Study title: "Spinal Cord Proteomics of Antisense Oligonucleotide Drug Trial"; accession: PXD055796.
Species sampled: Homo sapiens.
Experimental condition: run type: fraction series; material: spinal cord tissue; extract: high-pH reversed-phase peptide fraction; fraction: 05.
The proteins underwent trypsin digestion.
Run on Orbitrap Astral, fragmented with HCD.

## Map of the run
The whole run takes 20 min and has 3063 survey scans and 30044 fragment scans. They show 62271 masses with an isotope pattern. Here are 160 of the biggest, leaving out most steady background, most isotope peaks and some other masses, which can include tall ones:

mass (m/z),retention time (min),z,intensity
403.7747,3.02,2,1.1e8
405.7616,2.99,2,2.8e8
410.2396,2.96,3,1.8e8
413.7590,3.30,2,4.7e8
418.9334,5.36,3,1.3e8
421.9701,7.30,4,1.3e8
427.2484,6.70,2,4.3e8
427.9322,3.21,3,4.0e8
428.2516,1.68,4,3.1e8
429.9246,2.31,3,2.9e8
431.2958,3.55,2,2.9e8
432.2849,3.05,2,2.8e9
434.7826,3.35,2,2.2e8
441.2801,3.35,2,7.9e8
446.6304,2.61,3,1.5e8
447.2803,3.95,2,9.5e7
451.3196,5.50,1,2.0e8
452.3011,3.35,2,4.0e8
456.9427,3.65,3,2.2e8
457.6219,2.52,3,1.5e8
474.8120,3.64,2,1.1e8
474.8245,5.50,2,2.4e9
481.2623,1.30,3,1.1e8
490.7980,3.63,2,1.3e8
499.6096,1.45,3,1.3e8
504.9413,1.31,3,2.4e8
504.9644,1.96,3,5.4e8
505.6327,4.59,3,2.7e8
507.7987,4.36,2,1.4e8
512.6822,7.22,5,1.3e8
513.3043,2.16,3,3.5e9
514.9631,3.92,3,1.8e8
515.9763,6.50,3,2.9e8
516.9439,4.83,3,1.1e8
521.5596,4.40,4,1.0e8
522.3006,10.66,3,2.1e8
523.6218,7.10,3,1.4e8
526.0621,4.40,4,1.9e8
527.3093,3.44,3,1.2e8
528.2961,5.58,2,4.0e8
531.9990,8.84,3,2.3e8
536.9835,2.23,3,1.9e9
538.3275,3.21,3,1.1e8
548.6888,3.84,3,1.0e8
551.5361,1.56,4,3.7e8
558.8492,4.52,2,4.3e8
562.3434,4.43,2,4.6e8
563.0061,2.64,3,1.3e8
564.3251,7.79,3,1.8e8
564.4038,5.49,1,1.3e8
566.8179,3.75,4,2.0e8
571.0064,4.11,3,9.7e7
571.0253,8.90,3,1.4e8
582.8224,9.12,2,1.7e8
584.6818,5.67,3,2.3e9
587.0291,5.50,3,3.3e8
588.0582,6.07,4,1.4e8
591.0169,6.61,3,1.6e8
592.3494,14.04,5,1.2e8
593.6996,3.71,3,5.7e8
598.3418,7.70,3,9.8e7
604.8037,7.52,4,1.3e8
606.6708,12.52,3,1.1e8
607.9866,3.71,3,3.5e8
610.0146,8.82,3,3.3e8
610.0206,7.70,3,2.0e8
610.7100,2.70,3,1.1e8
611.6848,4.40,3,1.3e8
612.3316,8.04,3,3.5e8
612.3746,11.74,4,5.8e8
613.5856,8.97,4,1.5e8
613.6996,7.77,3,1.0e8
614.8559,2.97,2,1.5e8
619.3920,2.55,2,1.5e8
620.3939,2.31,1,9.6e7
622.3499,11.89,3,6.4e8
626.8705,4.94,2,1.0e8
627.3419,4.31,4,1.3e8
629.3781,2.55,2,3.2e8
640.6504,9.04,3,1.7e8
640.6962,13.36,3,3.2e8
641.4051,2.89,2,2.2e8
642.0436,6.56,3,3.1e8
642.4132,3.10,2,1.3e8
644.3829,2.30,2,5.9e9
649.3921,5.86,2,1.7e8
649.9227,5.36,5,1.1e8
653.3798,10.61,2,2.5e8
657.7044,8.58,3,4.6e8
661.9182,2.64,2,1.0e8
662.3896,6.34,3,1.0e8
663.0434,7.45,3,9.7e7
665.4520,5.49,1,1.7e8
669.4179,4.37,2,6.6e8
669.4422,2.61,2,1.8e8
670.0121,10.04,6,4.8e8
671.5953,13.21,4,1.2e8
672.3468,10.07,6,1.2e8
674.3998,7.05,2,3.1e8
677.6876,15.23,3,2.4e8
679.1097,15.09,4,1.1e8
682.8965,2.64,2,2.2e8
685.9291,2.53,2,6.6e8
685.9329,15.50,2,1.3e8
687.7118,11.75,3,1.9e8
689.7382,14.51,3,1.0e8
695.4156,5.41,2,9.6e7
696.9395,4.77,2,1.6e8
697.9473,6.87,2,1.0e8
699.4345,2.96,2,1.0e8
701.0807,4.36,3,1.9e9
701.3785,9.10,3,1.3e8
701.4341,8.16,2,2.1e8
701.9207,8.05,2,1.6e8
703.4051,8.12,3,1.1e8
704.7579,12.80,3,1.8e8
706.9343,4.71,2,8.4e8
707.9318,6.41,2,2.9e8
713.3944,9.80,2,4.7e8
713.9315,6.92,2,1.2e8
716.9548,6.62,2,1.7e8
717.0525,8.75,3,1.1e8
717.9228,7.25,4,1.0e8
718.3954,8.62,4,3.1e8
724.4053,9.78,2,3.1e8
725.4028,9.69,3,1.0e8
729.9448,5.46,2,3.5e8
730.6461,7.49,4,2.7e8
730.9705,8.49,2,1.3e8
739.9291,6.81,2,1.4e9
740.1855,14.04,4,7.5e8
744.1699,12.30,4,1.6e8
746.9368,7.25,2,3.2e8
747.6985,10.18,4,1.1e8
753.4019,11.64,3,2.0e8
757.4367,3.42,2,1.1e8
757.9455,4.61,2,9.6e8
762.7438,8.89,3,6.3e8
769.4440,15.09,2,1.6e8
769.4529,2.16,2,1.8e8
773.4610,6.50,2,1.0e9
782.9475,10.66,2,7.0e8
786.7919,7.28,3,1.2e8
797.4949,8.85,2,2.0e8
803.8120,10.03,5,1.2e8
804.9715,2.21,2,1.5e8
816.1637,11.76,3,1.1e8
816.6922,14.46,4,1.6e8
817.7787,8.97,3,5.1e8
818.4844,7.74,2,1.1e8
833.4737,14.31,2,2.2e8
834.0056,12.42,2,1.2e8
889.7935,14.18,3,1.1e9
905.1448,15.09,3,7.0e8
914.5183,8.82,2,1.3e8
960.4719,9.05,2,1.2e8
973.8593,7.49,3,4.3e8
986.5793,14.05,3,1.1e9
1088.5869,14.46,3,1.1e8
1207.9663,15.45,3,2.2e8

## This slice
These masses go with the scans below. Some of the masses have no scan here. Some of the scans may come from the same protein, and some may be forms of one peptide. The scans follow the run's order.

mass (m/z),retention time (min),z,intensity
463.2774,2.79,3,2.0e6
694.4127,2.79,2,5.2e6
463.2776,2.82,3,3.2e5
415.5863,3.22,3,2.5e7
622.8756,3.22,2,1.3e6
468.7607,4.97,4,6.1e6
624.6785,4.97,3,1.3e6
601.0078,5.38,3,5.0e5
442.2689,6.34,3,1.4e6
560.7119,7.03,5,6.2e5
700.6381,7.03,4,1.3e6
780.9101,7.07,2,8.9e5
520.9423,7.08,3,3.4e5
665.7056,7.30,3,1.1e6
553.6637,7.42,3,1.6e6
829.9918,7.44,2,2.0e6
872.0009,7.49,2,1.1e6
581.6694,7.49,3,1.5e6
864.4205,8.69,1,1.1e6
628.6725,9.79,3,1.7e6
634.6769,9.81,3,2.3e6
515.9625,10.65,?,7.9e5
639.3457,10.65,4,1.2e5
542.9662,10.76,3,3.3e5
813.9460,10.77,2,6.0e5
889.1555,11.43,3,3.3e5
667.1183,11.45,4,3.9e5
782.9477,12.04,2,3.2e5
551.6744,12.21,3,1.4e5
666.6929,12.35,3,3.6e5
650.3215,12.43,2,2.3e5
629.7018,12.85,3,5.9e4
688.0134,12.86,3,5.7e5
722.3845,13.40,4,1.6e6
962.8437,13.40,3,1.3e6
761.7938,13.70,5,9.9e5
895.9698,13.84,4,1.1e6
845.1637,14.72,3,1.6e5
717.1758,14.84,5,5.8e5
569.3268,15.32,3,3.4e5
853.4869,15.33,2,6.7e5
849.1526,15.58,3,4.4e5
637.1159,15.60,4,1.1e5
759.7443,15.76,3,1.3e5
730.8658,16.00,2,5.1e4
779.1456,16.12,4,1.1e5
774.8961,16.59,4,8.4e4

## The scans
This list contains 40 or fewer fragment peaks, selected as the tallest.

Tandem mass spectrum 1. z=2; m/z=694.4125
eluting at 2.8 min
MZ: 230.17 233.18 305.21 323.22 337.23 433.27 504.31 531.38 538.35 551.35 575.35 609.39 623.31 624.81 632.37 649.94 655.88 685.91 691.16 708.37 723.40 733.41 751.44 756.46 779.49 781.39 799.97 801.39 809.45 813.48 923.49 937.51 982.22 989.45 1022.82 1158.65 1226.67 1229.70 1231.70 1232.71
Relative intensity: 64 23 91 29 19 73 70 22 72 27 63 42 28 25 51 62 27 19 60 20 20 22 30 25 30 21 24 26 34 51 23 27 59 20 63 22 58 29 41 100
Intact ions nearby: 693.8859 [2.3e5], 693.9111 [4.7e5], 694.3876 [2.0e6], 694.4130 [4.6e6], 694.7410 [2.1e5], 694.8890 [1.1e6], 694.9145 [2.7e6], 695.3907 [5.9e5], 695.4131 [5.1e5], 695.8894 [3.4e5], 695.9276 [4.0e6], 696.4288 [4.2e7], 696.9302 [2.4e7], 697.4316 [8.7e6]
Possible identities:
  [TMTpro]-QAAGFASK[TMTpro], probability 99%
Peak annotations: y2 538.35, y3 609.39, y4 756.46, y5 813.48, b1 433.27, b2 504.31, b3 575.35, b4 632.37, b7 937.51, precursor-NH3^2+ 685.91, tag ion 305.21

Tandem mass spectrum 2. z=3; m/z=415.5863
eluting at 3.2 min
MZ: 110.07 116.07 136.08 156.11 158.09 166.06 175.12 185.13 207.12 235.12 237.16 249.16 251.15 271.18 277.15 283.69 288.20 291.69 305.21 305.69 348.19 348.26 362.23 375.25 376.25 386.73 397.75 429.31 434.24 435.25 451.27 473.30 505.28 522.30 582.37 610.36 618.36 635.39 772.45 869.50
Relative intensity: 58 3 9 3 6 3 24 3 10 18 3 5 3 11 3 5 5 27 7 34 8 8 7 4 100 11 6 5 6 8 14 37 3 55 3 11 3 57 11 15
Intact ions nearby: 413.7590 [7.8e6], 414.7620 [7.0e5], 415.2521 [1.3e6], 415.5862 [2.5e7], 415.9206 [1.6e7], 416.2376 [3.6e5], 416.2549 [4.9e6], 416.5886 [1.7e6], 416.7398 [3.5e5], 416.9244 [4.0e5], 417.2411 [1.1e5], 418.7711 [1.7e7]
Possible identities:
  [TMTpro]-APHLAYLR, probability 99%
Peak annotations: y1 175.12, y2 288.20, y3 451.27, y4 522.30, y5 635.39, y6 772.45, y6^2+ 386.73, y7 869.50, y7^2+ 435.25, b1 376.25, b2 473.30, b3 610.36, b3^2+ 305.69, b4^2+ 362.23, b5^2+ 397.75, y1-NH3 158.09, y2-NH3 271.18, y3-NH3 434.24, y4-NH3 505.28, y5-NH3 618.36, a1 348.26, a3 582.37, internal-LA 185.13, internal-PH-CO 207.12, internal-PH 235.12, internal-YL-CO 249.16, internal-HL 251.15, internal-YL 277.15, internal-LAY 348.19, Imm-H 110.07, Imm-Y 136.08, tag ion 305.21

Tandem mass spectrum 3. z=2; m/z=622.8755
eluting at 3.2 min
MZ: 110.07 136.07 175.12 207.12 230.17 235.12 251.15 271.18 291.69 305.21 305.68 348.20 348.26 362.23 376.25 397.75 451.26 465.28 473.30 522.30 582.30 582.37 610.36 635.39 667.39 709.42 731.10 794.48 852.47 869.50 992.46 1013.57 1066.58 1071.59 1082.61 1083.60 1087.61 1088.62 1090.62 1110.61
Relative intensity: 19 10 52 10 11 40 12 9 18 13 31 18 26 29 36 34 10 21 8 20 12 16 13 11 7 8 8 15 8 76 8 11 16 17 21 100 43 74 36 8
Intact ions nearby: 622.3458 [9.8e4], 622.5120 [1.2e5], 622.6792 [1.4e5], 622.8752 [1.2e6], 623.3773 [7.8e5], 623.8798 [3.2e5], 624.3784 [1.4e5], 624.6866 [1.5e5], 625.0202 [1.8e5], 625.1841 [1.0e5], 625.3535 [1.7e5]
The same neutral mass as scan 2, at another charge and at about the same time. The peaks in common include scan 2's b3, b4^2+, b5^2+, y1, y3, y4, y5 and y7.
Possible identities:
  [TMTpro]-APHLAYLR, probability 99%
Peak annotations: y1 175.12, y3 451.26, y4 522.30, y5 635.39, y7 869.50, b1 376.25, b2 473.30, b3 610.36, b4^2+ 362.23, b5 794.48, b5^2+ 397.75, y2-NH3 271.18, y7-NH3 852.47, a1 348.26, a3 582.37, internal-PH-CO 207.12, internal-PH 235.12, internal-HL 251.15, internal-PHL 348.20, internal-PHLAY 582.30, Imm-H 110.07, Imm-Y 136.07, tag ion 305.21

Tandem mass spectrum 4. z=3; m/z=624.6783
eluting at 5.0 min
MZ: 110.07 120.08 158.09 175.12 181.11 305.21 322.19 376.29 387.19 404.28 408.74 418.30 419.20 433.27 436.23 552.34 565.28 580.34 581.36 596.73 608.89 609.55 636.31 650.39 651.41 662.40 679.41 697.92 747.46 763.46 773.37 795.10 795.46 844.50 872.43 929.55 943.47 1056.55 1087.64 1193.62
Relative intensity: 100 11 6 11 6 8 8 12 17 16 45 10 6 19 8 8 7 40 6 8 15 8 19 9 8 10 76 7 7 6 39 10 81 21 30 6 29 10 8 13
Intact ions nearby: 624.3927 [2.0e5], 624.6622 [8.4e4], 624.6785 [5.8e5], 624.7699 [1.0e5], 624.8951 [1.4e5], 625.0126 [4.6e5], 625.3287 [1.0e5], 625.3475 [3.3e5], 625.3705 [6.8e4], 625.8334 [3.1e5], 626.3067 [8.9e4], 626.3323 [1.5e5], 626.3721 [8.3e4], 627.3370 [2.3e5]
Possible identities:
  [TMTpro]-QFVHLAVHAENFR, probability 99%
Peak annotations: y1 175.12, y2 322.19, y3 436.23, y4 565.28, y5 636.31, y6 773.37, y6^2+ 387.19, y7 872.43, y8 943.47, y9 1056.55, y10 1193.62, b1 433.27, b2 580.34, b3 679.41, b4^2+ 408.74, b5 929.55, y1-NH3 158.09, y3-NH3 419.20, a2 552.34, a3 651.41, Imm-H 110.07, Imm-F 120.08, tag ion 305.21

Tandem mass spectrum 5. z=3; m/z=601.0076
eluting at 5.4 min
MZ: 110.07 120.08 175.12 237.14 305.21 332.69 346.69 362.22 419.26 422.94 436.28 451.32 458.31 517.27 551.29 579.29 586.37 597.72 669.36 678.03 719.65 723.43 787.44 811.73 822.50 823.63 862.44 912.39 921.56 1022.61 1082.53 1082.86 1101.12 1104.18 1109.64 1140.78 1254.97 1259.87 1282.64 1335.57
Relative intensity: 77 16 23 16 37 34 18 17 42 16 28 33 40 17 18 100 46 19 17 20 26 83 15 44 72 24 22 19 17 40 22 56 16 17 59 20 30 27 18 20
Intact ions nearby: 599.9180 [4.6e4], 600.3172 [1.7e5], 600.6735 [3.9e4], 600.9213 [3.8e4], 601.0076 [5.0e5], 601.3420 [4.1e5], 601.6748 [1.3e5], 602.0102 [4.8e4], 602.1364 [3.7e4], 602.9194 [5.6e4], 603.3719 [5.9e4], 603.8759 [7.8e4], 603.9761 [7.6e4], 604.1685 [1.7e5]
Possible identities:
  [TMTpro]-NC[Carbamidomethyl]ISTVVHQGLIR, probability 99%
Peak annotations: y1 175.12, y4 458.31, y5 586.37, y6 723.43, y6^2+ 362.22, y7 822.50, y8 921.56, y9 1022.61, y10 1109.64, b1 419.26, b2 579.29, b5-H2O 862.44, a2 551.29, internal-VH 237.14, Imm-H 110.07, tag ion 305.21

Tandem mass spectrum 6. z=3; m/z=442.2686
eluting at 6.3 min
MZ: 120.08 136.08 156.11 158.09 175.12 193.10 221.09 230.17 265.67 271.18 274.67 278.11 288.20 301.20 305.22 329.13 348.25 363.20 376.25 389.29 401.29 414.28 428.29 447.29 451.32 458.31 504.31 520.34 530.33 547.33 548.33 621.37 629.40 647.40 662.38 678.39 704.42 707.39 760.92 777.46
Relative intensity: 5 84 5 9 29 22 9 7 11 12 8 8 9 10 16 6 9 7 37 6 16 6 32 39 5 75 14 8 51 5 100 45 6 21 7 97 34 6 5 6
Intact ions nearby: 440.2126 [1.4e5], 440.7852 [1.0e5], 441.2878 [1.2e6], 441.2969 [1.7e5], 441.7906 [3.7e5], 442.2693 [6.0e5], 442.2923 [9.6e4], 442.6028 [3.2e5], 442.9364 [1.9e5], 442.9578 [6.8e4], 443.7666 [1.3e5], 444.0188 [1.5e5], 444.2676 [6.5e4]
Possible identities:
  [TMTpro]-AATVGYGILR, probability 99%
Peak annotations: y1 175.12, y2 288.20, y3 401.29, y4 458.31, y5 621.37, y6 678.39, y7 777.46, b1 376.25, b2 447.29, b3 548.33, b4 647.40, b5 704.42, y1-NH3 158.09, y2-NH3 271.18, b3-H2O 530.33, b4-H2O 629.40, a1 348.25, a3 520.34, internal-GY-CO 193.10, internal-GY 221.09, internal-GYG 278.11, Imm-Y 136.08, tag ion 305.22

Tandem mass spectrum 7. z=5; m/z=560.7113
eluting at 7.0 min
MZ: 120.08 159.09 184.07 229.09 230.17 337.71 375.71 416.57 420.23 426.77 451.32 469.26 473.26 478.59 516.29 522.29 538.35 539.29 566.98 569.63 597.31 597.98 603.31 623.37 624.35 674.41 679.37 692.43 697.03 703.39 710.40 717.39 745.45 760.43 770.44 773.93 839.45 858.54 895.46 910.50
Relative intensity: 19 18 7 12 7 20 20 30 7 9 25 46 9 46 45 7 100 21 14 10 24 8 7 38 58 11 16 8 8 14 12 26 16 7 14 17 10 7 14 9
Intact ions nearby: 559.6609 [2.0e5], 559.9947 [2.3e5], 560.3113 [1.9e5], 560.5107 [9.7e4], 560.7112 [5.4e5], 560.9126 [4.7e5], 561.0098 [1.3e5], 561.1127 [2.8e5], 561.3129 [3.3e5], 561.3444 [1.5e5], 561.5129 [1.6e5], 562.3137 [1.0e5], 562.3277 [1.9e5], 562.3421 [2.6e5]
Possible identities:
  [TMTpro]-K[TMTpro]DHEEWIC[Carbamidomethyl]TINNISK[TMTpro], probability 99%
Peak annotations: y1 451.32, y2 538.35, b2^2+ 426.77, b5^2+ 624.35, b5^3+ 416.57, b6^2+ 717.39, b6^3+ 478.59, b7^2+ 773.93, b7^3+ 516.29, b8^3+ 569.63, b9^3+ 603.31, b9-H2O^2+ 895.46, internal-NN 229.09, Imm-W 159.09

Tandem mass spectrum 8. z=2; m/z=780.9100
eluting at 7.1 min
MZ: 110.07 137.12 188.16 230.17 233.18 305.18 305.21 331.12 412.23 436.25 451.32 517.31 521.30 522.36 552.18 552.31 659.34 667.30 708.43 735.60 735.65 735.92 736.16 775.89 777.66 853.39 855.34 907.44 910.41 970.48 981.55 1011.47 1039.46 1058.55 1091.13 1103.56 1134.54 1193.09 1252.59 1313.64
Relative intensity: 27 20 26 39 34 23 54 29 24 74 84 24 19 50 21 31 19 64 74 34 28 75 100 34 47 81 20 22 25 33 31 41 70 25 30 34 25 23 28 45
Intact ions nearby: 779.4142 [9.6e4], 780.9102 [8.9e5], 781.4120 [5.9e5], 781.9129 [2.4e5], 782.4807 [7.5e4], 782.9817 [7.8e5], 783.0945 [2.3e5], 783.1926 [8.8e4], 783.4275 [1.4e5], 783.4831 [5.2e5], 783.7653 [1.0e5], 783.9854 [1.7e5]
Possible identities:
  [TMTpro]-C[Carbamidomethyl]DSWWAK[TMTpro], probability 98%
Peak annotations: y1 451.32, y2 522.36, y3 708.43, y5 981.55, b3 667.30, b4 853.39, b5 1039.46, a5 1011.47, tag ion 305.21

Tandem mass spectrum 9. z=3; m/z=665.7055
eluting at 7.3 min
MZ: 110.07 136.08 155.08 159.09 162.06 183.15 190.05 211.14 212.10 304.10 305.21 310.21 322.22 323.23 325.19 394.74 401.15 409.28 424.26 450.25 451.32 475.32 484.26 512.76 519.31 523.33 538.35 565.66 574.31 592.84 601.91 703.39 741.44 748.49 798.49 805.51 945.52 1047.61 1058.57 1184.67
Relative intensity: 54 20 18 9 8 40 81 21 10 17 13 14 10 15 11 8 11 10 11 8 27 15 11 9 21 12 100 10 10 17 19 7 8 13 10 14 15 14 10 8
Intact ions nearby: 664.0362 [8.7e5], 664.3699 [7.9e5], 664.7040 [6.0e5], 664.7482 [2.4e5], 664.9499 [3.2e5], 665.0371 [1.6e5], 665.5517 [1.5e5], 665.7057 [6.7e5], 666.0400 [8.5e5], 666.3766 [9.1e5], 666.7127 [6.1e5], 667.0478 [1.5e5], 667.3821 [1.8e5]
Possible identities:
  [Acetyl]-M[Oxidation]NPIVVVHGGGAGPISK[TMTpro], probability 99%
Peak annotations: y1 451.32, y2 538.35, y4 748.49, y5 805.51, y9 1047.61, y10 1184.67, y10^2+ 592.84, y13^2+ 741.44, b1 190.05, b2 304.10, b3 401.15, y5-NH3^2+ 394.74, a1 162.06, internal-GP 155.08, internal-PI-CO 183.15, internal-PI 211.14, internal-NP 212.10, internal-PIV 310.21, internal-NPI 325.19, internal-PIVV 409.28, internal-NPIV 424.26, Imm-H 110.07, tag ion 305.21

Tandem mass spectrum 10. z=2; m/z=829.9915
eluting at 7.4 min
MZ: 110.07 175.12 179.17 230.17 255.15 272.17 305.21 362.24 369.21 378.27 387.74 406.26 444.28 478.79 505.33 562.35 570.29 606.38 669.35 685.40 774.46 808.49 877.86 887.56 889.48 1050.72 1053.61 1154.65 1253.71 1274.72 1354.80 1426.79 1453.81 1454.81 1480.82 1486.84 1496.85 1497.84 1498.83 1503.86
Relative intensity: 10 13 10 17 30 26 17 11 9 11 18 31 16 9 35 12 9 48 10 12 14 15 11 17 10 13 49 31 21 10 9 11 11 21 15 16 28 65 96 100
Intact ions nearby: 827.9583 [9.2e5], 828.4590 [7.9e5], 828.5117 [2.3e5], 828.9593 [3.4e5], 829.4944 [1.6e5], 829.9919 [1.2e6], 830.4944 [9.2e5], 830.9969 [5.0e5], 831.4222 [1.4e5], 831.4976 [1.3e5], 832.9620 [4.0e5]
Possible identities:
  [TMTpro]-TVTPALSSNVLPR, probability 99%
Peak annotations: y1 175.12, y2 272.17, y6 685.40, y10 1053.61, y11 1154.65, y12 1253.71, b1 406.26, b2 505.33, b3 606.38, b5 774.46, b6 887.56, b10 1274.72, y2-NH3 255.15, a1 378.27, internal-VTPA 369.21, internal-PALSSN 570.29, tag ion 305.21

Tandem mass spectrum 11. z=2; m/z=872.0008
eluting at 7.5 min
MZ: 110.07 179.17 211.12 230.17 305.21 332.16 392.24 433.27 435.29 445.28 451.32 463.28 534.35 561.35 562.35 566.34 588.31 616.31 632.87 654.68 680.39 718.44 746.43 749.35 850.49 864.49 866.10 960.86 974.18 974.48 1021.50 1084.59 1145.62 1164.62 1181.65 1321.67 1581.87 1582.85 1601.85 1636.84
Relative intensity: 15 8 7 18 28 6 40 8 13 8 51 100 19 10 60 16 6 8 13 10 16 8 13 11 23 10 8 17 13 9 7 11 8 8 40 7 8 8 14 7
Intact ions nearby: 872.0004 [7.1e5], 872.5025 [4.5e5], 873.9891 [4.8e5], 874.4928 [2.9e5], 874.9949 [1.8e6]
Possible identities:
  [TMTpro]-SAVPSFGINDK[TMTpro], probability 99%
Peak annotations: y1 451.32, y2 566.34, y3 680.39, y5 850.49, y7 1084.59, y8 1181.65, b1 392.24, b2 463.28, b3 562.35, b5 746.43, y8-NH3 1164.62, a2 435.29, a3 534.35, a5 718.44, internal-PSF 332.16, internal-PSFGIN 616.31, tag ion 305.21

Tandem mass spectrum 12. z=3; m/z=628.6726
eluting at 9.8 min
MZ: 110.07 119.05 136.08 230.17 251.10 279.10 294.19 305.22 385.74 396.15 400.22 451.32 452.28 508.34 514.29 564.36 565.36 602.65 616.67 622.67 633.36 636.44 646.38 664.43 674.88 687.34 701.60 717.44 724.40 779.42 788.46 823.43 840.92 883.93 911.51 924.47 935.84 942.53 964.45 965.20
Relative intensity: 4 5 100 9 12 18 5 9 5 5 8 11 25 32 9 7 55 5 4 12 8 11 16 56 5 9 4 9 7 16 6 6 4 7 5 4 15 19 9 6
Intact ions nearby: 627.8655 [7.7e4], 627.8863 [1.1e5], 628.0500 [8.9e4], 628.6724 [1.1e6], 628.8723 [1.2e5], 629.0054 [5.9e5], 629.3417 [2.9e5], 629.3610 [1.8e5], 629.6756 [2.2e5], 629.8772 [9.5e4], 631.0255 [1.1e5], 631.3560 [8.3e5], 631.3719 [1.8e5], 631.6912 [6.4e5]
Possible identities:
  [TMTpro]-FLVYDYDSS[Dehydrated]GK[TMTpro], probability 40%
  [TMTpro]-FLVYDYDS[Dehydrated]SGK[TMTpro], probability 40%
  [TMTpro]-FLVYDYD[Dehydrated]SSGK[TMTpro], probability 5%
The fragments leave the site open.
Peak annotations, assuming the first: y1 451.32, y2 508.34, y5 779.42, b1 452.28, b2 565.36, b3 664.43, b5 942.53, y4-H2O 646.38, y6-H2O 924.47, a3 636.44, precursor-H2O^3+ 622.67, internal-YD-CO 251.10, internal-YD 279.10, Imm-Y 136.08, tag ion 305.22

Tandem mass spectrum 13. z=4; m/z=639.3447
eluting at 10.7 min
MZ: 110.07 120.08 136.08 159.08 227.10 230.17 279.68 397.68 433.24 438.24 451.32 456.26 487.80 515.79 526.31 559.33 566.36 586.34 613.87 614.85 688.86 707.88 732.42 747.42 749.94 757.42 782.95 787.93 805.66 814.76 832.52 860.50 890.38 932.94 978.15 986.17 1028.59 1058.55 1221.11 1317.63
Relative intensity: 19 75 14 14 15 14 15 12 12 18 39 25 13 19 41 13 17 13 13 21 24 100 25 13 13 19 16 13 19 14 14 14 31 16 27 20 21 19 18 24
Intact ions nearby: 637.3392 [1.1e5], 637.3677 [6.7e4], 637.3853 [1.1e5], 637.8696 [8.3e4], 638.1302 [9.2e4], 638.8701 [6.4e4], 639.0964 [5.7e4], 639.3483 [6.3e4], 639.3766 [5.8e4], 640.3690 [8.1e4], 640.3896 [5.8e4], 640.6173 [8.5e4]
Possible identities:
  [TMTpro]-MPHQLFIGGEFVDAEGAK[TMTpro], probability 90%
Peak annotations: y1 451.32, b5^2+ 456.26, b7^2+ 586.34, b8^2+ 614.85, b10^2+ 707.88, Imm-H 110.07, Imm-F 120.08

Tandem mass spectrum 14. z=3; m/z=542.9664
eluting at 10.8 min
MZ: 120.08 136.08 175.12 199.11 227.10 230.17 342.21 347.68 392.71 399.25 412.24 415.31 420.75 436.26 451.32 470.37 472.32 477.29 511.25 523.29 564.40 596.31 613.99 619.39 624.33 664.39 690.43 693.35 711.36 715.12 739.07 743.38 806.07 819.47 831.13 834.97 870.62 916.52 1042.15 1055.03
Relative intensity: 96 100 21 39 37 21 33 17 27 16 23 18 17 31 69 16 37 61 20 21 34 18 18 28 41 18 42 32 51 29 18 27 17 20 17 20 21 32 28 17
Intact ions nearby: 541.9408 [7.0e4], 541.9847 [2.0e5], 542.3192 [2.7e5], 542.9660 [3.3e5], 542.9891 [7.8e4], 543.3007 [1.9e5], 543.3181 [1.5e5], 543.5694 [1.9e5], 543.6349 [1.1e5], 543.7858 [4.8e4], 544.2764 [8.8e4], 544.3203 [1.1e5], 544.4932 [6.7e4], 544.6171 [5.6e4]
Possible identities:
  [TMTpro]-MSTSPEAFLALR, probability 99%
Peak annotations: y1 175.12, y4 472.32, y5 619.39, y6 690.43, y7 819.47, y8 916.52, y11^2+ 596.31, b1 436.26, b2 523.29, b3 624.33, b4 711.36, y3-NH3 342.21, b4-H2O 693.35, internal-PE-CO 199.11, internal-PE 227.10, Imm-F 120.08

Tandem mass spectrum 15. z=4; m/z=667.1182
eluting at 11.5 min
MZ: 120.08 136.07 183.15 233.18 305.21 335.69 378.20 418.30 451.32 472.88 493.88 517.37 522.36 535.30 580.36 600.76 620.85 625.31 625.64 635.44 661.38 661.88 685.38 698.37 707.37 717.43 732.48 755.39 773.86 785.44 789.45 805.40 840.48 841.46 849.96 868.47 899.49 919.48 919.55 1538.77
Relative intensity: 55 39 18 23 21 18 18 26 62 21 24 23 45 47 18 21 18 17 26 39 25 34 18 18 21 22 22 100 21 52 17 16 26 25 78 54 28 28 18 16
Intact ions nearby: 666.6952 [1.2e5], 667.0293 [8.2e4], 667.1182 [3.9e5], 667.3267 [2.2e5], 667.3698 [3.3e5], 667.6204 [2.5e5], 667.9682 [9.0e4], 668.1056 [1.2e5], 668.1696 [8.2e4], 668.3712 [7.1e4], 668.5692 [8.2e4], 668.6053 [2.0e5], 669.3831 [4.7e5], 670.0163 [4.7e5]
Possible identities:
  [TMTpro]-ETYGLVETFNLRPNEFK[TMTpro], probability 98%
Peak annotations: y1 451.32, y8^2+ 661.38, y10^2+ 785.44, y11^2+ 849.96, y12^2+ 899.49, b2 535.30, b3 698.37, b4 755.39, b5 868.47, a5 840.48, Imm-F 120.08, Imm-Y 136.07, tag ion 305.21, y8^2+ M+1 661.88

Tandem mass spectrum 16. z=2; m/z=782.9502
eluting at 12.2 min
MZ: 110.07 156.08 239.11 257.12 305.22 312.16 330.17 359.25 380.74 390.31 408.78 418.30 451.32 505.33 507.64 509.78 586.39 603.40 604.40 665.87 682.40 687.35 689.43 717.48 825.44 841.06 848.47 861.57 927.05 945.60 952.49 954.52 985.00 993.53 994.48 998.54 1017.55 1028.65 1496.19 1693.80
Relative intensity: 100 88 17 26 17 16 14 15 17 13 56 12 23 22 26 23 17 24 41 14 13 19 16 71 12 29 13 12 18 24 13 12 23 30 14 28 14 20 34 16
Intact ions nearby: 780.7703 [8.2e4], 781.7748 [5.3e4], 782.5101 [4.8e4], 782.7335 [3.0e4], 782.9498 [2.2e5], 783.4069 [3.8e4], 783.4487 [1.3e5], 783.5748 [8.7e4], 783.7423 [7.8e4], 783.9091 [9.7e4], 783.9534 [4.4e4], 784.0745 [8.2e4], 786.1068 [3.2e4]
Possible identities:
  [TMTpro]-ISVIVETVYTH, probability 99%
Peak annotations: y1 156.08, y2 257.12, b1 418.30, b2 505.33, b3 604.40, b4 717.48, b6 945.60, y2-H2O 239.11, b3-H2O 586.39, internal-VET-H2O 312.16, internal-VET 330.17, Imm-H 110.07, tag ion 305.22

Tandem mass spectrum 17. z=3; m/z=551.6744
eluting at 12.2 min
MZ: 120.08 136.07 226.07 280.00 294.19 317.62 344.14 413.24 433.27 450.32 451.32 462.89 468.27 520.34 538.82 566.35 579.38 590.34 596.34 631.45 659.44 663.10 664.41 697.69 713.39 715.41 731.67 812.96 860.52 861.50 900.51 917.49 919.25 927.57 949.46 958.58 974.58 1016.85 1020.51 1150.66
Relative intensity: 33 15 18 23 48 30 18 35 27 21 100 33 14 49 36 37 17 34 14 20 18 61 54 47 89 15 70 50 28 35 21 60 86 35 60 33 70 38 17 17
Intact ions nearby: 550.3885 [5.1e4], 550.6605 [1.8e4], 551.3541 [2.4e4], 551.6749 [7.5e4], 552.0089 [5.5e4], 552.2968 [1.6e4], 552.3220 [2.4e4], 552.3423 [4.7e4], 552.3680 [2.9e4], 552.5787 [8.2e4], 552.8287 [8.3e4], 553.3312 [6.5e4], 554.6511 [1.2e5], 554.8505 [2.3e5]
Possible identities:
  [TMTpro]-QLLSDLIDK[TMTpro], probability 99%
Peak annotations: y1 451.32, y2 566.35, b1 433.27, b3 659.44, b5 861.50, b6 974.58, a3 631.45

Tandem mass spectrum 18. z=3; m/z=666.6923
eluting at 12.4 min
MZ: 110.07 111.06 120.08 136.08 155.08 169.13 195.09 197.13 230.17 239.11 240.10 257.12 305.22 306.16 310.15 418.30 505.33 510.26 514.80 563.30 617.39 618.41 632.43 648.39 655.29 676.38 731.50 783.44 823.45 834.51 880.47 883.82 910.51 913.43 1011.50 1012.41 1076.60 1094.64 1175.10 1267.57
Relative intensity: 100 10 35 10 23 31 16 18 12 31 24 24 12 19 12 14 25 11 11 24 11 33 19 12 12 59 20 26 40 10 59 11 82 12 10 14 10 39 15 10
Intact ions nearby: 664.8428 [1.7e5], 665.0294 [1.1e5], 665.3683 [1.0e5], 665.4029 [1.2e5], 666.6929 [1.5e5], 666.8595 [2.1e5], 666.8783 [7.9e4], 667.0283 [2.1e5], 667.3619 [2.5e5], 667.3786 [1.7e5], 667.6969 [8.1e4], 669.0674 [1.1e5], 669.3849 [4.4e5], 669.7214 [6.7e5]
Possible identities:
  [TMTpro]-SIIIVGVGNADFSDMR, probability 70%
Peak annotations: y2 306.16, y5 655.29, y9 1012.41, y12 1267.57, b2 505.33, b3 618.41, b4 731.50, Imm-F 120.08

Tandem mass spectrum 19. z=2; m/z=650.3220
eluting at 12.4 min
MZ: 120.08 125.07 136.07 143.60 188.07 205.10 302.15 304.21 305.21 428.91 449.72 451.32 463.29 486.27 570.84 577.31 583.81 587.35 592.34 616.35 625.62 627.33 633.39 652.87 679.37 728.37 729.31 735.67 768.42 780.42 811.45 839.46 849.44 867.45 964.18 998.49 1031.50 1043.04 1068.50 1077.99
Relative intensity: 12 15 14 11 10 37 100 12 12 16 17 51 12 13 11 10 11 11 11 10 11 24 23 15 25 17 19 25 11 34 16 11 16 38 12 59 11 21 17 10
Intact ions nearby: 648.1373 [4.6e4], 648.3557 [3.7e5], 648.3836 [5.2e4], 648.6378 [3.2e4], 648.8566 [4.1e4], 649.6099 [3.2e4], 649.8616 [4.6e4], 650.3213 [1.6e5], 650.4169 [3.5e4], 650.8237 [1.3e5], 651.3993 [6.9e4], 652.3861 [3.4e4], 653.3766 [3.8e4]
Possible identities:
  [TMTpro]-WTSTSMPW, probability 99%
Peak annotations: y1 205.10, y2 302.15, b2 592.34, b3 679.37, b4 780.42, b5 867.45, b6 998.49, b5-H2O 849.44, a5 839.46, tag ion 305.21

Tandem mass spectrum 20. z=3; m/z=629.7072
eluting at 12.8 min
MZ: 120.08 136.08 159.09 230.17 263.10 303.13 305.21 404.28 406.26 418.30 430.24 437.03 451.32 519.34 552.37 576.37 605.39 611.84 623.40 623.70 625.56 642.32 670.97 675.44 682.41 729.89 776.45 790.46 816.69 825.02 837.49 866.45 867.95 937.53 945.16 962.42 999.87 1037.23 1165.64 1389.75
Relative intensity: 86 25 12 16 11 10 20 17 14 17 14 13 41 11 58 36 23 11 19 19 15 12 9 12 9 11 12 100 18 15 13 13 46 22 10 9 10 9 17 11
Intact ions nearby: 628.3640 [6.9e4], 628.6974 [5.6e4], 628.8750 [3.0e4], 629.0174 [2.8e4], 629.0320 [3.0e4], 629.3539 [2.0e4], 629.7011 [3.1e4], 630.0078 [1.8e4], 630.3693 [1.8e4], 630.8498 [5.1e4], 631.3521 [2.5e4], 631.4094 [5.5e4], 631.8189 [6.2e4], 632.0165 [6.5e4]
Possible identities:
  [TMTpro]-TLGVDFIDVATK[TMTpro], probability 99%
Peak annotations: y1 451.32, y2 552.37, y3 623.40, y5 837.49, b1 406.26, b2 519.34, b3 576.37, b4 675.44, b5 790.46, b6 937.53, b8 1165.64, y3-H2O 605.39, precursor-H2O^3+ 623.70, internal-DF 263.10, Imm-F 120.08, tag ion 305.21

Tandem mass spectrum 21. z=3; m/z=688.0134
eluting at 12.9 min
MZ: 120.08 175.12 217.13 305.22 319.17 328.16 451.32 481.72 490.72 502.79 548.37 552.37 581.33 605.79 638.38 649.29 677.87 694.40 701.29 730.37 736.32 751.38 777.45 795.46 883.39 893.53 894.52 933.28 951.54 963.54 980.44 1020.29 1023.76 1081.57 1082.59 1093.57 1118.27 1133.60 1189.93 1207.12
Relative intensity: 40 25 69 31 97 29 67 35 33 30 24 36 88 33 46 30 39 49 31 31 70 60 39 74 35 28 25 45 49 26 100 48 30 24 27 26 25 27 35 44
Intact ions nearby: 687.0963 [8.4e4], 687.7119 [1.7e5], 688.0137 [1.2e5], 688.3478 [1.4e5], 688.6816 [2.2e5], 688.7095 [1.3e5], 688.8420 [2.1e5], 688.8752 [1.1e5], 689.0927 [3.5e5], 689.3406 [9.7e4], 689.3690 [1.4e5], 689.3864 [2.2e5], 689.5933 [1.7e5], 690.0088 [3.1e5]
Possible identities:
  [TMTpro]-FEITVGMPFSSGADGSR, probability 99%
Peak annotations: y1 175.12, y3 319.17, y7 649.29, y8 736.32, y9 883.39, y10 980.44, y10^2+ 490.72, b2 581.33, b3 694.40, b4 795.46, b5 894.52, b6 951.54, b7 1082.59, y10-H2O^2+ 481.72, b4-H2O 777.45, Imm-F 120.08, tag ion 305.22

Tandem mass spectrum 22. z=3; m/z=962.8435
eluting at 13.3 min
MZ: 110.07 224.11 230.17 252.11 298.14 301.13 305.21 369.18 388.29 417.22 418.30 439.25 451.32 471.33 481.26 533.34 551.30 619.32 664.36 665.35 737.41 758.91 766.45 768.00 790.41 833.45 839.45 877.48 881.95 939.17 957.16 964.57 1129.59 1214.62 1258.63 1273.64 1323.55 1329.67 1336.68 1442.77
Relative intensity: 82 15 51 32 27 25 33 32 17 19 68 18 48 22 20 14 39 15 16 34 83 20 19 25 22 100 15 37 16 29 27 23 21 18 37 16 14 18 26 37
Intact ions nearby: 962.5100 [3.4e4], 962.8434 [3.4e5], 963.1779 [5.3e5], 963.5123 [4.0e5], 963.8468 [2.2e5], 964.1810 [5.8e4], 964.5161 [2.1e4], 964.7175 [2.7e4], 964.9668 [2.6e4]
Possible identities:
  [TMTpro]-INWDQPAEAIHN[Deamidated]WIRGNDK[TMTpro], probability 80%
  [TMTpro]-INWDQPAEAIHNWIRGN[Deamidated]DK[TMTpro], probability 5%
Peak annotations, assuming the first: y1 451.32, y4 737.41, b1 418.30, b4 833.45, b7 1129.59, b8 1258.63, b9 1329.67, b10 1442.77, b11^2+ 790.41, precursor-NH3^3+ 957.16, internal-PAE 298.14, internal-NW 301.13, internal-PAEA 369.18, internal-PAEAIH 619.32, Imm-H 110.07, tag ion 305.21

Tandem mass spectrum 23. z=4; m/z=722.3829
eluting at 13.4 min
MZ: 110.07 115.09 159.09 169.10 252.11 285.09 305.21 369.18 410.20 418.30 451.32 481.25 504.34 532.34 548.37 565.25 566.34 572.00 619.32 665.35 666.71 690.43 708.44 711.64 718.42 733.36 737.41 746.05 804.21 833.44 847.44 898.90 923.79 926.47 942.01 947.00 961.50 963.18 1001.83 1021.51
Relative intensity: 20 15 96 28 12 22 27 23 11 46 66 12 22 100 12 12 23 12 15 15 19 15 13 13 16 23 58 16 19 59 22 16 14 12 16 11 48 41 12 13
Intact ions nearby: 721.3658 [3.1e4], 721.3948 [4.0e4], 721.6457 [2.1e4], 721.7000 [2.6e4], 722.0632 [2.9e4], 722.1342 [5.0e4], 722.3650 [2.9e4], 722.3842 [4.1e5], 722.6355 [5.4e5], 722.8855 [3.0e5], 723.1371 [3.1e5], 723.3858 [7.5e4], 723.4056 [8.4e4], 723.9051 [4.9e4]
Possible identities:
  [TMTpro]-INWDQPAEAIHN[Deamidated]WIRGNDK[TMTpro], probability 55%
  [TMTpro]-INWDQPAEAIHNWIRGN[Deamidated]DK[TMTpro], probability 30%
  [TMTpro]-INWDQPAEAIHNWIRGNDK[TMTpro] selected as M+1, probability 5%
The extra dalton could be deamidation or an isotope peak.
Peak annotations, assuming the first: y1 451.32, y2 566.34, y4 737.41, b1 418.30, b2 532.34, b3 718.42, b4 833.44, b5 961.50, a2 504.34, a3 690.43, internal-PA 169.10, internal-PAEA 369.18, internal-PAEAIH 619.32, Imm-H 110.07, Imm-W 159.09, tag ion 305.21

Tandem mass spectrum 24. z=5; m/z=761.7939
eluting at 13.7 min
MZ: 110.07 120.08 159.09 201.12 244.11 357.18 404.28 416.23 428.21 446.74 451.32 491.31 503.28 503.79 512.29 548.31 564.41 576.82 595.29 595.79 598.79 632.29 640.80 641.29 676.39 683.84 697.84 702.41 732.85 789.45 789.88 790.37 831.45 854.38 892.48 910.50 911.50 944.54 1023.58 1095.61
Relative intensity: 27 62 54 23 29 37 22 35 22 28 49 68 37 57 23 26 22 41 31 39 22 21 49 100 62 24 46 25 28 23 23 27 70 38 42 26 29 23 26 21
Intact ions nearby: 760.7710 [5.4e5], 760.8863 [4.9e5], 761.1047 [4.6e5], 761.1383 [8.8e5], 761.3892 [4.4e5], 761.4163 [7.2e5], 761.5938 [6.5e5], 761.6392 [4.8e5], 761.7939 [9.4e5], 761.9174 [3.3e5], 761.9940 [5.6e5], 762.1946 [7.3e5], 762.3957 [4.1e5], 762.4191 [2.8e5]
Possible identities:
  [TMTpro]-VSPNELILGWYATGHDITEHSVLIHEYYSR selected as M+1, probability 60%
Peak annotations: y6 854.38, b1 404.28, b2 491.31, b4 702.41, b5 831.45, b6 944.54, internal-NEL 357.18, Imm-H 110.07, Imm-W 159.09

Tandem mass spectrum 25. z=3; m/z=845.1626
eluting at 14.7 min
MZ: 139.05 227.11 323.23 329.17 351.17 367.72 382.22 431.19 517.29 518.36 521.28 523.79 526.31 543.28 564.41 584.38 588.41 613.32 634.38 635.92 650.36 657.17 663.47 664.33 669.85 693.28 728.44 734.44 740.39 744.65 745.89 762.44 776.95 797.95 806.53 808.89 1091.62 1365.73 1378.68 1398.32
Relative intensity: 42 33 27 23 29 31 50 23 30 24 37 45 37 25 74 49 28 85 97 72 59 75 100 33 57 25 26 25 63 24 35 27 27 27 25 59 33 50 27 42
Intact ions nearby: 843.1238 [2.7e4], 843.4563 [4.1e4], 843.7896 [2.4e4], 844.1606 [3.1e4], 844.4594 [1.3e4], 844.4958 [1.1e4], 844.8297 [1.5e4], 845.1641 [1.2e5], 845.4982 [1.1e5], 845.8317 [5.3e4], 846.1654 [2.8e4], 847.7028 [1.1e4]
Possible identities:
  [TMTpro]-TLDQISDADNIPGLLVLK[TMTpro], probability 90%
Peak annotations: y2 564.41, y3 663.47, y9^2+ 635.92, b3 634.38, b4 762.44, a4 734.44

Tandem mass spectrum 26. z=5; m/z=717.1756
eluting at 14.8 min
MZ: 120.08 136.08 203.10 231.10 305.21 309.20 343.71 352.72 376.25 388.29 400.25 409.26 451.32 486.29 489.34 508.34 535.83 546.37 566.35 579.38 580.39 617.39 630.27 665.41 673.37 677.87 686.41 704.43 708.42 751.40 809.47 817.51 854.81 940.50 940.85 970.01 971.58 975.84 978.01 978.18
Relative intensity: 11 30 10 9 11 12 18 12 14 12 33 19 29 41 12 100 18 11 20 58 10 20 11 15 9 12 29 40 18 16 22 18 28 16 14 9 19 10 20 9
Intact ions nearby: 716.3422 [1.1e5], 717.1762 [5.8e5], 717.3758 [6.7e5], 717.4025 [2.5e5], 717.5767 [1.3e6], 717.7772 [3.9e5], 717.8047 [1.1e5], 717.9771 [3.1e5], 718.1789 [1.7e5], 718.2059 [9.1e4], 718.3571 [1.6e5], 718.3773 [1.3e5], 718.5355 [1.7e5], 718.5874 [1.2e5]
Possible identities:
  [TMTpro]-ALQSLATVFSSSGYQGETDLNDAITEAGK[TMTpro], probability 90%
Peak annotations: y1 451.32, y2 508.34, y3 579.38, y4 708.42, y5 809.47, b1 376.25, b2 489.34, b3 617.39, b4 704.43, b5 817.51, b4-H2O 686.41, b7-H2O 971.58, internal-ET-CO 203.10, internal-ET 231.10, Imm-F 120.08, Imm-Y 136.08, tag ion 305.21

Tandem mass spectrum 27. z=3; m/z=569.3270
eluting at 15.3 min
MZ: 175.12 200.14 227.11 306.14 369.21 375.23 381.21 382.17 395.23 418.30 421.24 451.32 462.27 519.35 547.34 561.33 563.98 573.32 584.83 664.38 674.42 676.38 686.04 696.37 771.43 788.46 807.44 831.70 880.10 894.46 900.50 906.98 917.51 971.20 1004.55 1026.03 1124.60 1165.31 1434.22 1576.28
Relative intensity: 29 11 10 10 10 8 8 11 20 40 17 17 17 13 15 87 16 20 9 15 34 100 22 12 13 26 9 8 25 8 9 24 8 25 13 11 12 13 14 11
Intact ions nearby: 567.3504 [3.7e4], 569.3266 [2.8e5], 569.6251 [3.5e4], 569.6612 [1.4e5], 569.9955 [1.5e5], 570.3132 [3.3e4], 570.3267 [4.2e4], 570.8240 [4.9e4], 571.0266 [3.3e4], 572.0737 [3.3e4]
Possible identities:
  [TMTpro]-LEELENLVSSLR, probability 99%
Peak annotations: y1 175.12, y3 375.23, y4 462.27, y5 561.33, y6 674.42, y7 788.46, y8 917.51, b1 418.30, b2 547.34, b3 676.38, y7-NH3 771.43, b5-H2O 900.50, a2 519.35

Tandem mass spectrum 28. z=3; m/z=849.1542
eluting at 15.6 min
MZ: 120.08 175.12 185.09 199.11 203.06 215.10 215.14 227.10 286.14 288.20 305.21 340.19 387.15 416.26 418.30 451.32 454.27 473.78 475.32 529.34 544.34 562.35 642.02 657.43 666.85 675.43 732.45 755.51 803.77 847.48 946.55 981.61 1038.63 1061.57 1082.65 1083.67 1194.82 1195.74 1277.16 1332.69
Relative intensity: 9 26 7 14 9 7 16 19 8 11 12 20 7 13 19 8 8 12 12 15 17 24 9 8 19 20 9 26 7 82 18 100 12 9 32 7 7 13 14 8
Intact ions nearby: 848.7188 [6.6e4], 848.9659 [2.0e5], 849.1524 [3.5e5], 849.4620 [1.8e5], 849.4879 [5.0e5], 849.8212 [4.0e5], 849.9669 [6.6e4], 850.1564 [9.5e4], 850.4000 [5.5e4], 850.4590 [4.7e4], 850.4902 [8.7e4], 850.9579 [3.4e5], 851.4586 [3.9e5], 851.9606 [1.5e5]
Possible identities:
  [TMTpro]-LGSLGDVDSTTLTPELLLQIR, probability 99%
Peak annotations: y1 175.12, y2 288.20, y3 416.26, y4 529.34, y6 755.51, y8 981.61, y9 1082.65, y10 1195.74, b1 418.30, b2 475.32, b3 562.35, b4 675.43, b5 732.45, b6 847.48, b7 946.55, b8 1061.57, b3-H2O 544.34, b11-H2O 1332.69, internal-TP 199.11, internal-DS 203.06, internal-DV 215.10, internal-TL 215.14, internal-PE 227.10, internal-LGD 286.14, internal-PEL 340.19, internal-GDVD 387.15, tag ion 305.21

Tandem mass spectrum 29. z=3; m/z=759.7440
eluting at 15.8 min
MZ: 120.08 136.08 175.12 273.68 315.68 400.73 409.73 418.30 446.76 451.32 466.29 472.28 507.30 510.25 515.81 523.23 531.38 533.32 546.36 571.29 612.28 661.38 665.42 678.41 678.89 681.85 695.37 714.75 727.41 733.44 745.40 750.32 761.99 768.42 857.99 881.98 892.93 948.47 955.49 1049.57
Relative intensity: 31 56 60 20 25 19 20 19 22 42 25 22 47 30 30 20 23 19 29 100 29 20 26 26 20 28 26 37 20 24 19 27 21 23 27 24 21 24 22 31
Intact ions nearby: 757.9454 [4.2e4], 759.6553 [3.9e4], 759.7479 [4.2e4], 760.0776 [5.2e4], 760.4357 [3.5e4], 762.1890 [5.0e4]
Possible identities:
  [TMTpro]-GALDR[Deamidated]IVEYLVGDGPQNR, probability 35%
Peak annotations: y1 175.12, y5 571.29, y9 955.49, b3 546.36, b4 661.38, b5^2+ 409.73, b6^2+ 466.29, b7^2+ 515.81, b5-H2O^2+ 400.73, b7-NH3^2+ 507.30, Imm-Y 136.08

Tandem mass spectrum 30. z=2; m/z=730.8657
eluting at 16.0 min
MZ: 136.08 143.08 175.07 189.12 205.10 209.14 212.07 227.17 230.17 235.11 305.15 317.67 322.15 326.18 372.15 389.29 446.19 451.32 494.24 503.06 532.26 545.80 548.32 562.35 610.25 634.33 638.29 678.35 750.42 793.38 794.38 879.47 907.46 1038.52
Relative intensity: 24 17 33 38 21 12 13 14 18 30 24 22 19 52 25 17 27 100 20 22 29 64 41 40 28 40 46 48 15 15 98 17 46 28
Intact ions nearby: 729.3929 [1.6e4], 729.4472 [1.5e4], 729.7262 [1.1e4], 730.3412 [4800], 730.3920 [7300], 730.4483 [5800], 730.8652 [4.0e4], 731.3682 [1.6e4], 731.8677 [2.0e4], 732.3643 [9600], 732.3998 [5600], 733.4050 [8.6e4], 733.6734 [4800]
Possible identities:
  [TMTpro]-GWMDIMYAAV, probability 99%
Peak annotations: y2 189.12, b2 548.32, b4 794.38, b5 907.46, b6 1038.52, a5 879.47, Imm-Y 136.08

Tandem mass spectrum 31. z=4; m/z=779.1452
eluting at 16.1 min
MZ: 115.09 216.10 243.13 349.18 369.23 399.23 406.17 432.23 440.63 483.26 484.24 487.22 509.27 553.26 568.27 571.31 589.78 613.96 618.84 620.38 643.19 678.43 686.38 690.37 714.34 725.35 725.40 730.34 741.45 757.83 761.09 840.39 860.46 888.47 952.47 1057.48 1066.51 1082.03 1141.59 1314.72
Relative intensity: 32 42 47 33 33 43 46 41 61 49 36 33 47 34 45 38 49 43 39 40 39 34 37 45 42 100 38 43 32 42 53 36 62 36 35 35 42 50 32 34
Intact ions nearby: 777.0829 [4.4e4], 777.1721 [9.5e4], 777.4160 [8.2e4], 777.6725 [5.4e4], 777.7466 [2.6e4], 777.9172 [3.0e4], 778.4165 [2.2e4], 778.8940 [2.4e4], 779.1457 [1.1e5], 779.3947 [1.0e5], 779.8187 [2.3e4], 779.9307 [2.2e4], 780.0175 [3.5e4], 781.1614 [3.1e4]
Possible identities:
  [TMTpro]-M[Oxidation]GSENLNEQLEEFLANIGTSVQNVR selected as M+1, probability 60%
Peak annotations: y8 860.46, b2 509.27, b4 725.35, b6 952.47, b7 1066.51, y11-NH3 1141.59, y11-NH3^2+ 571.31

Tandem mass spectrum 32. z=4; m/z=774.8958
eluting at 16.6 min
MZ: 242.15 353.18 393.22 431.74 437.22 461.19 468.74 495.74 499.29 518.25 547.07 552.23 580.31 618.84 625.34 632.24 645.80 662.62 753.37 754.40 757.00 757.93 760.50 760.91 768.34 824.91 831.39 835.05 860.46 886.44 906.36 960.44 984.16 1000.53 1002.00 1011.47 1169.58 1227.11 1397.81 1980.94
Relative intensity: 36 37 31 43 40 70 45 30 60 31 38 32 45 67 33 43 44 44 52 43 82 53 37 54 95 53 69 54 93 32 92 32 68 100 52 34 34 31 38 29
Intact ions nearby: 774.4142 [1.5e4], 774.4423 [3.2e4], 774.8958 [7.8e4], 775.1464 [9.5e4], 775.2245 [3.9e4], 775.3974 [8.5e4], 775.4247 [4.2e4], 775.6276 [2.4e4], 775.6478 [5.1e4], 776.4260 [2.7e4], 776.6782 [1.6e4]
Possible identities:
  [TMTpro]-MGSENLNEQLEEFLANIGTSVQNVR, probability 60%
Peak annotations: y8 860.46, b3 580.31, y7-H2O^2+ 393.22

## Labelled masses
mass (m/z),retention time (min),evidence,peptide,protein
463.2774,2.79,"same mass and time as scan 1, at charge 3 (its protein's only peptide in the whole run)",[TMTpro]-QAAGFASK[TMTpro],SNX29 (rests on one peptide)
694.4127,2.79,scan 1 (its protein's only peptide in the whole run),[TMTpro]-QAAGFASK[TMTpro],SNX29 (rests on one peptide)
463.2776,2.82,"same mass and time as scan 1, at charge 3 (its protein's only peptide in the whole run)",[TMTpro]-QAAGFASK[TMTpro],SNX29 (rests on one peptide)
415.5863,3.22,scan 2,[TMTpro]-APHLAYLR,ACAT2
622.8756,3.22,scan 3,[TMTpro]-APHLAYLR,ACAT2
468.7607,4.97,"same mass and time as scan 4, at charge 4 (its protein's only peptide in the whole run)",[TMTpro]-QFVHLAVHAENFR,TBC1D24 (rests on one peptide)
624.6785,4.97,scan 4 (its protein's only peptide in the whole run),[TMTpro]-QFVHLAVHAENFR,TBC1D24 (rests on one peptide)
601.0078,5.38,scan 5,[TMTpro]-NC[Carbamidomethyl]ISTVVHQGLIR,PRKDC
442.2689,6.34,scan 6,[TMTpro]-AATVGYGILR,ASRGL1
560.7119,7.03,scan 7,[TMTpro]-K[TMTpro]DHEEWIC[Carbamidomethyl]TINNISK[TMTpro],APPL1
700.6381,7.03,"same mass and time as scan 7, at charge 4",[TMTpro]-K[TMTpro]DHEEWIC[Carbamidomethyl]TINNISK[TMTpro],APPL1
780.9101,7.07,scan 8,[TMTpro]-C[Carbamidomethyl]DSWWAK[TMTpro],PRKDC
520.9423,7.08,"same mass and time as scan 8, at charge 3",[TMTpro]-C[Carbamidomethyl]DSWWAK[TMTpro],PRKDC
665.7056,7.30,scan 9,[Acetyl]-M[Oxidation]NPIVVVHGGGAGPISK[TMTpro],ASRGL1
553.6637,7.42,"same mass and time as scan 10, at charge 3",[TMTpro]-TVTPALSSNVLPR,LNPK
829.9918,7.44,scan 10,[TMTpro]-TVTPALSSNVLPR,LNPK
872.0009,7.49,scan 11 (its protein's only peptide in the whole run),[TMTpro]-SAVPSFGINDK[TMTpro],BBS7 (rests on one peptide)
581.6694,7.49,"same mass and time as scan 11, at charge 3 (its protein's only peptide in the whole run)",[TMTpro]-SAVPSFGINDK[TMTpro],BBS7 (rests on one peptide)
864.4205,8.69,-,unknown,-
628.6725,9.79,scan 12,[TMTpro]-FLVYDYDSS[Dehydrated]GK[TMTpro] (site uncertain),CPNE6
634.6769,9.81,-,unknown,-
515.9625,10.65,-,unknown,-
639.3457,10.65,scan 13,[TMTpro]-MPHQLFIGGEFVDAEGAK[TMTpro],ALDH1L1
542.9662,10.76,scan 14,[TMTpro]-MSTSPEAFLALR,PRKDC
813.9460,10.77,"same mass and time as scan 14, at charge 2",[TMTpro]-MSTSPEAFLALR,PRKDC
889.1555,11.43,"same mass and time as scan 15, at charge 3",[TMTpro]-ETYGLVETFNLRPNEFK[TMTpro],ATPAF1
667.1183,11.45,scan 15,[TMTpro]-ETYGLVETFNLRPNEFK[TMTpro],ATPAF1
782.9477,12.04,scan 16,[TMTpro]-ISVIVETVYTH,RPN1
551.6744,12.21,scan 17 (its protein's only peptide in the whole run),[TMTpro]-QLLSDLIDK[TMTpro],PLXNA2 (rests on one peptide)
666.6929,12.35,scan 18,[TMTpro]-SIIIVGVGNADFSDMR (uncertain),"CPNE6, if the peptide is right"
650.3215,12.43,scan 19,[TMTpro]-WTSTSMPW,ASRGL1
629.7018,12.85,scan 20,[TMTpro]-TLGVDFIDVATK[TMTpro],CPS1
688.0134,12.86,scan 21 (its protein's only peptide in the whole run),[TMTpro]-FEITVGMPFSSGADGSR,WFS1 (rests on one peptide)
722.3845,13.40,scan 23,[TMTpro]-INWDQPAEAIHN[Deamidated]WIRGNDK[TMTpro] (uncertain),ALDH1L1
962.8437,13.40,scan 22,[TMTpro]-INWDQPAEAIHN[Deamidated]WIRGNDK[TMTpro] (uncertain),ALDH1L1
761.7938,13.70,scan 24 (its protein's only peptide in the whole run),[TMTpro]-VSPNELILGWYATGHDITEHSVLIHEYYSR selected as M+1 (uncertain),"EIF3F, if the peptide is right (rests on one peptide)"
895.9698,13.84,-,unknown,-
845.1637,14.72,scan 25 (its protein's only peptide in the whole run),[TMTpro]-TLDQISDADNIPGLLVLK[TMTpro],SKIC3 (rests on one peptide)
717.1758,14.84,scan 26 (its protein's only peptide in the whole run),[TMTpro]-ALQSLATVFSSSGYQGETDLNDAITEAGK[TMTpro],SNX9 (rests on one peptide)
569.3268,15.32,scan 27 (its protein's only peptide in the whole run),[TMTpro]-LEELENLVSSLR,TNC (rests on one peptide)
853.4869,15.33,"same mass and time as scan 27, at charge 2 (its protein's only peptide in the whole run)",[TMTpro]-LEELENLVSSLR,TNC (rests on one peptide)
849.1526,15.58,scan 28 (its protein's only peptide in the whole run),[TMTpro]-LGSLGDVDSTTLTPELLLQIR,SCFD2 (rests on one peptide)
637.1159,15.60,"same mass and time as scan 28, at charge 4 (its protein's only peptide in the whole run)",[TMTpro]-LGSLGDVDSTTLTPELLLQIR,SCFD2 (rests on one peptide)
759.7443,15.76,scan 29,[TMTpro]-GALDR[Deamidated]IVEYLVGDGPQNR (only a guess),"LNPK, if the peptide is right"
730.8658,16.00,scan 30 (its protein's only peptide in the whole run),[TMTpro]-GWMDIMYAAV,SCN10A (or a close relative) (rests on one peptide)
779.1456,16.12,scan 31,[TMTpro]-M[Oxidation]GSENLNEQLEEFLANIGTSVQNVR selected as M+1 (uncertain),"APPL1, if the peptide is right"
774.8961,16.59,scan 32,[TMTpro]-MGSENLNEQLEEFLANIGTSVQNVR (uncertain),"APPL1, if the peptide is right"

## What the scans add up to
- Scans 5, 8 and 14: 3 peptides of DNA-dependent protein kinase catalytic subunit (PRKDC, P78527). These scans cover residues 477-489, 1629-1635 and 3890-3901 of its 4128 residues.
- Scans 6, 9 and 19: 3 peptides of Isoaspartyl peptidase/L-asparaginase (ASRGL1, Q7L266). These scans cover residues 1-17, 30-39 and 278-285 of its 308 residues.
- Scans 13, 22 and 23: 2 peptides of Cytosolic 10-formyltetrahydrofolate dehydrogenase (ALDH1L1, O75891). These scans cover residues 211-229 and 420-437 of its 902 residues.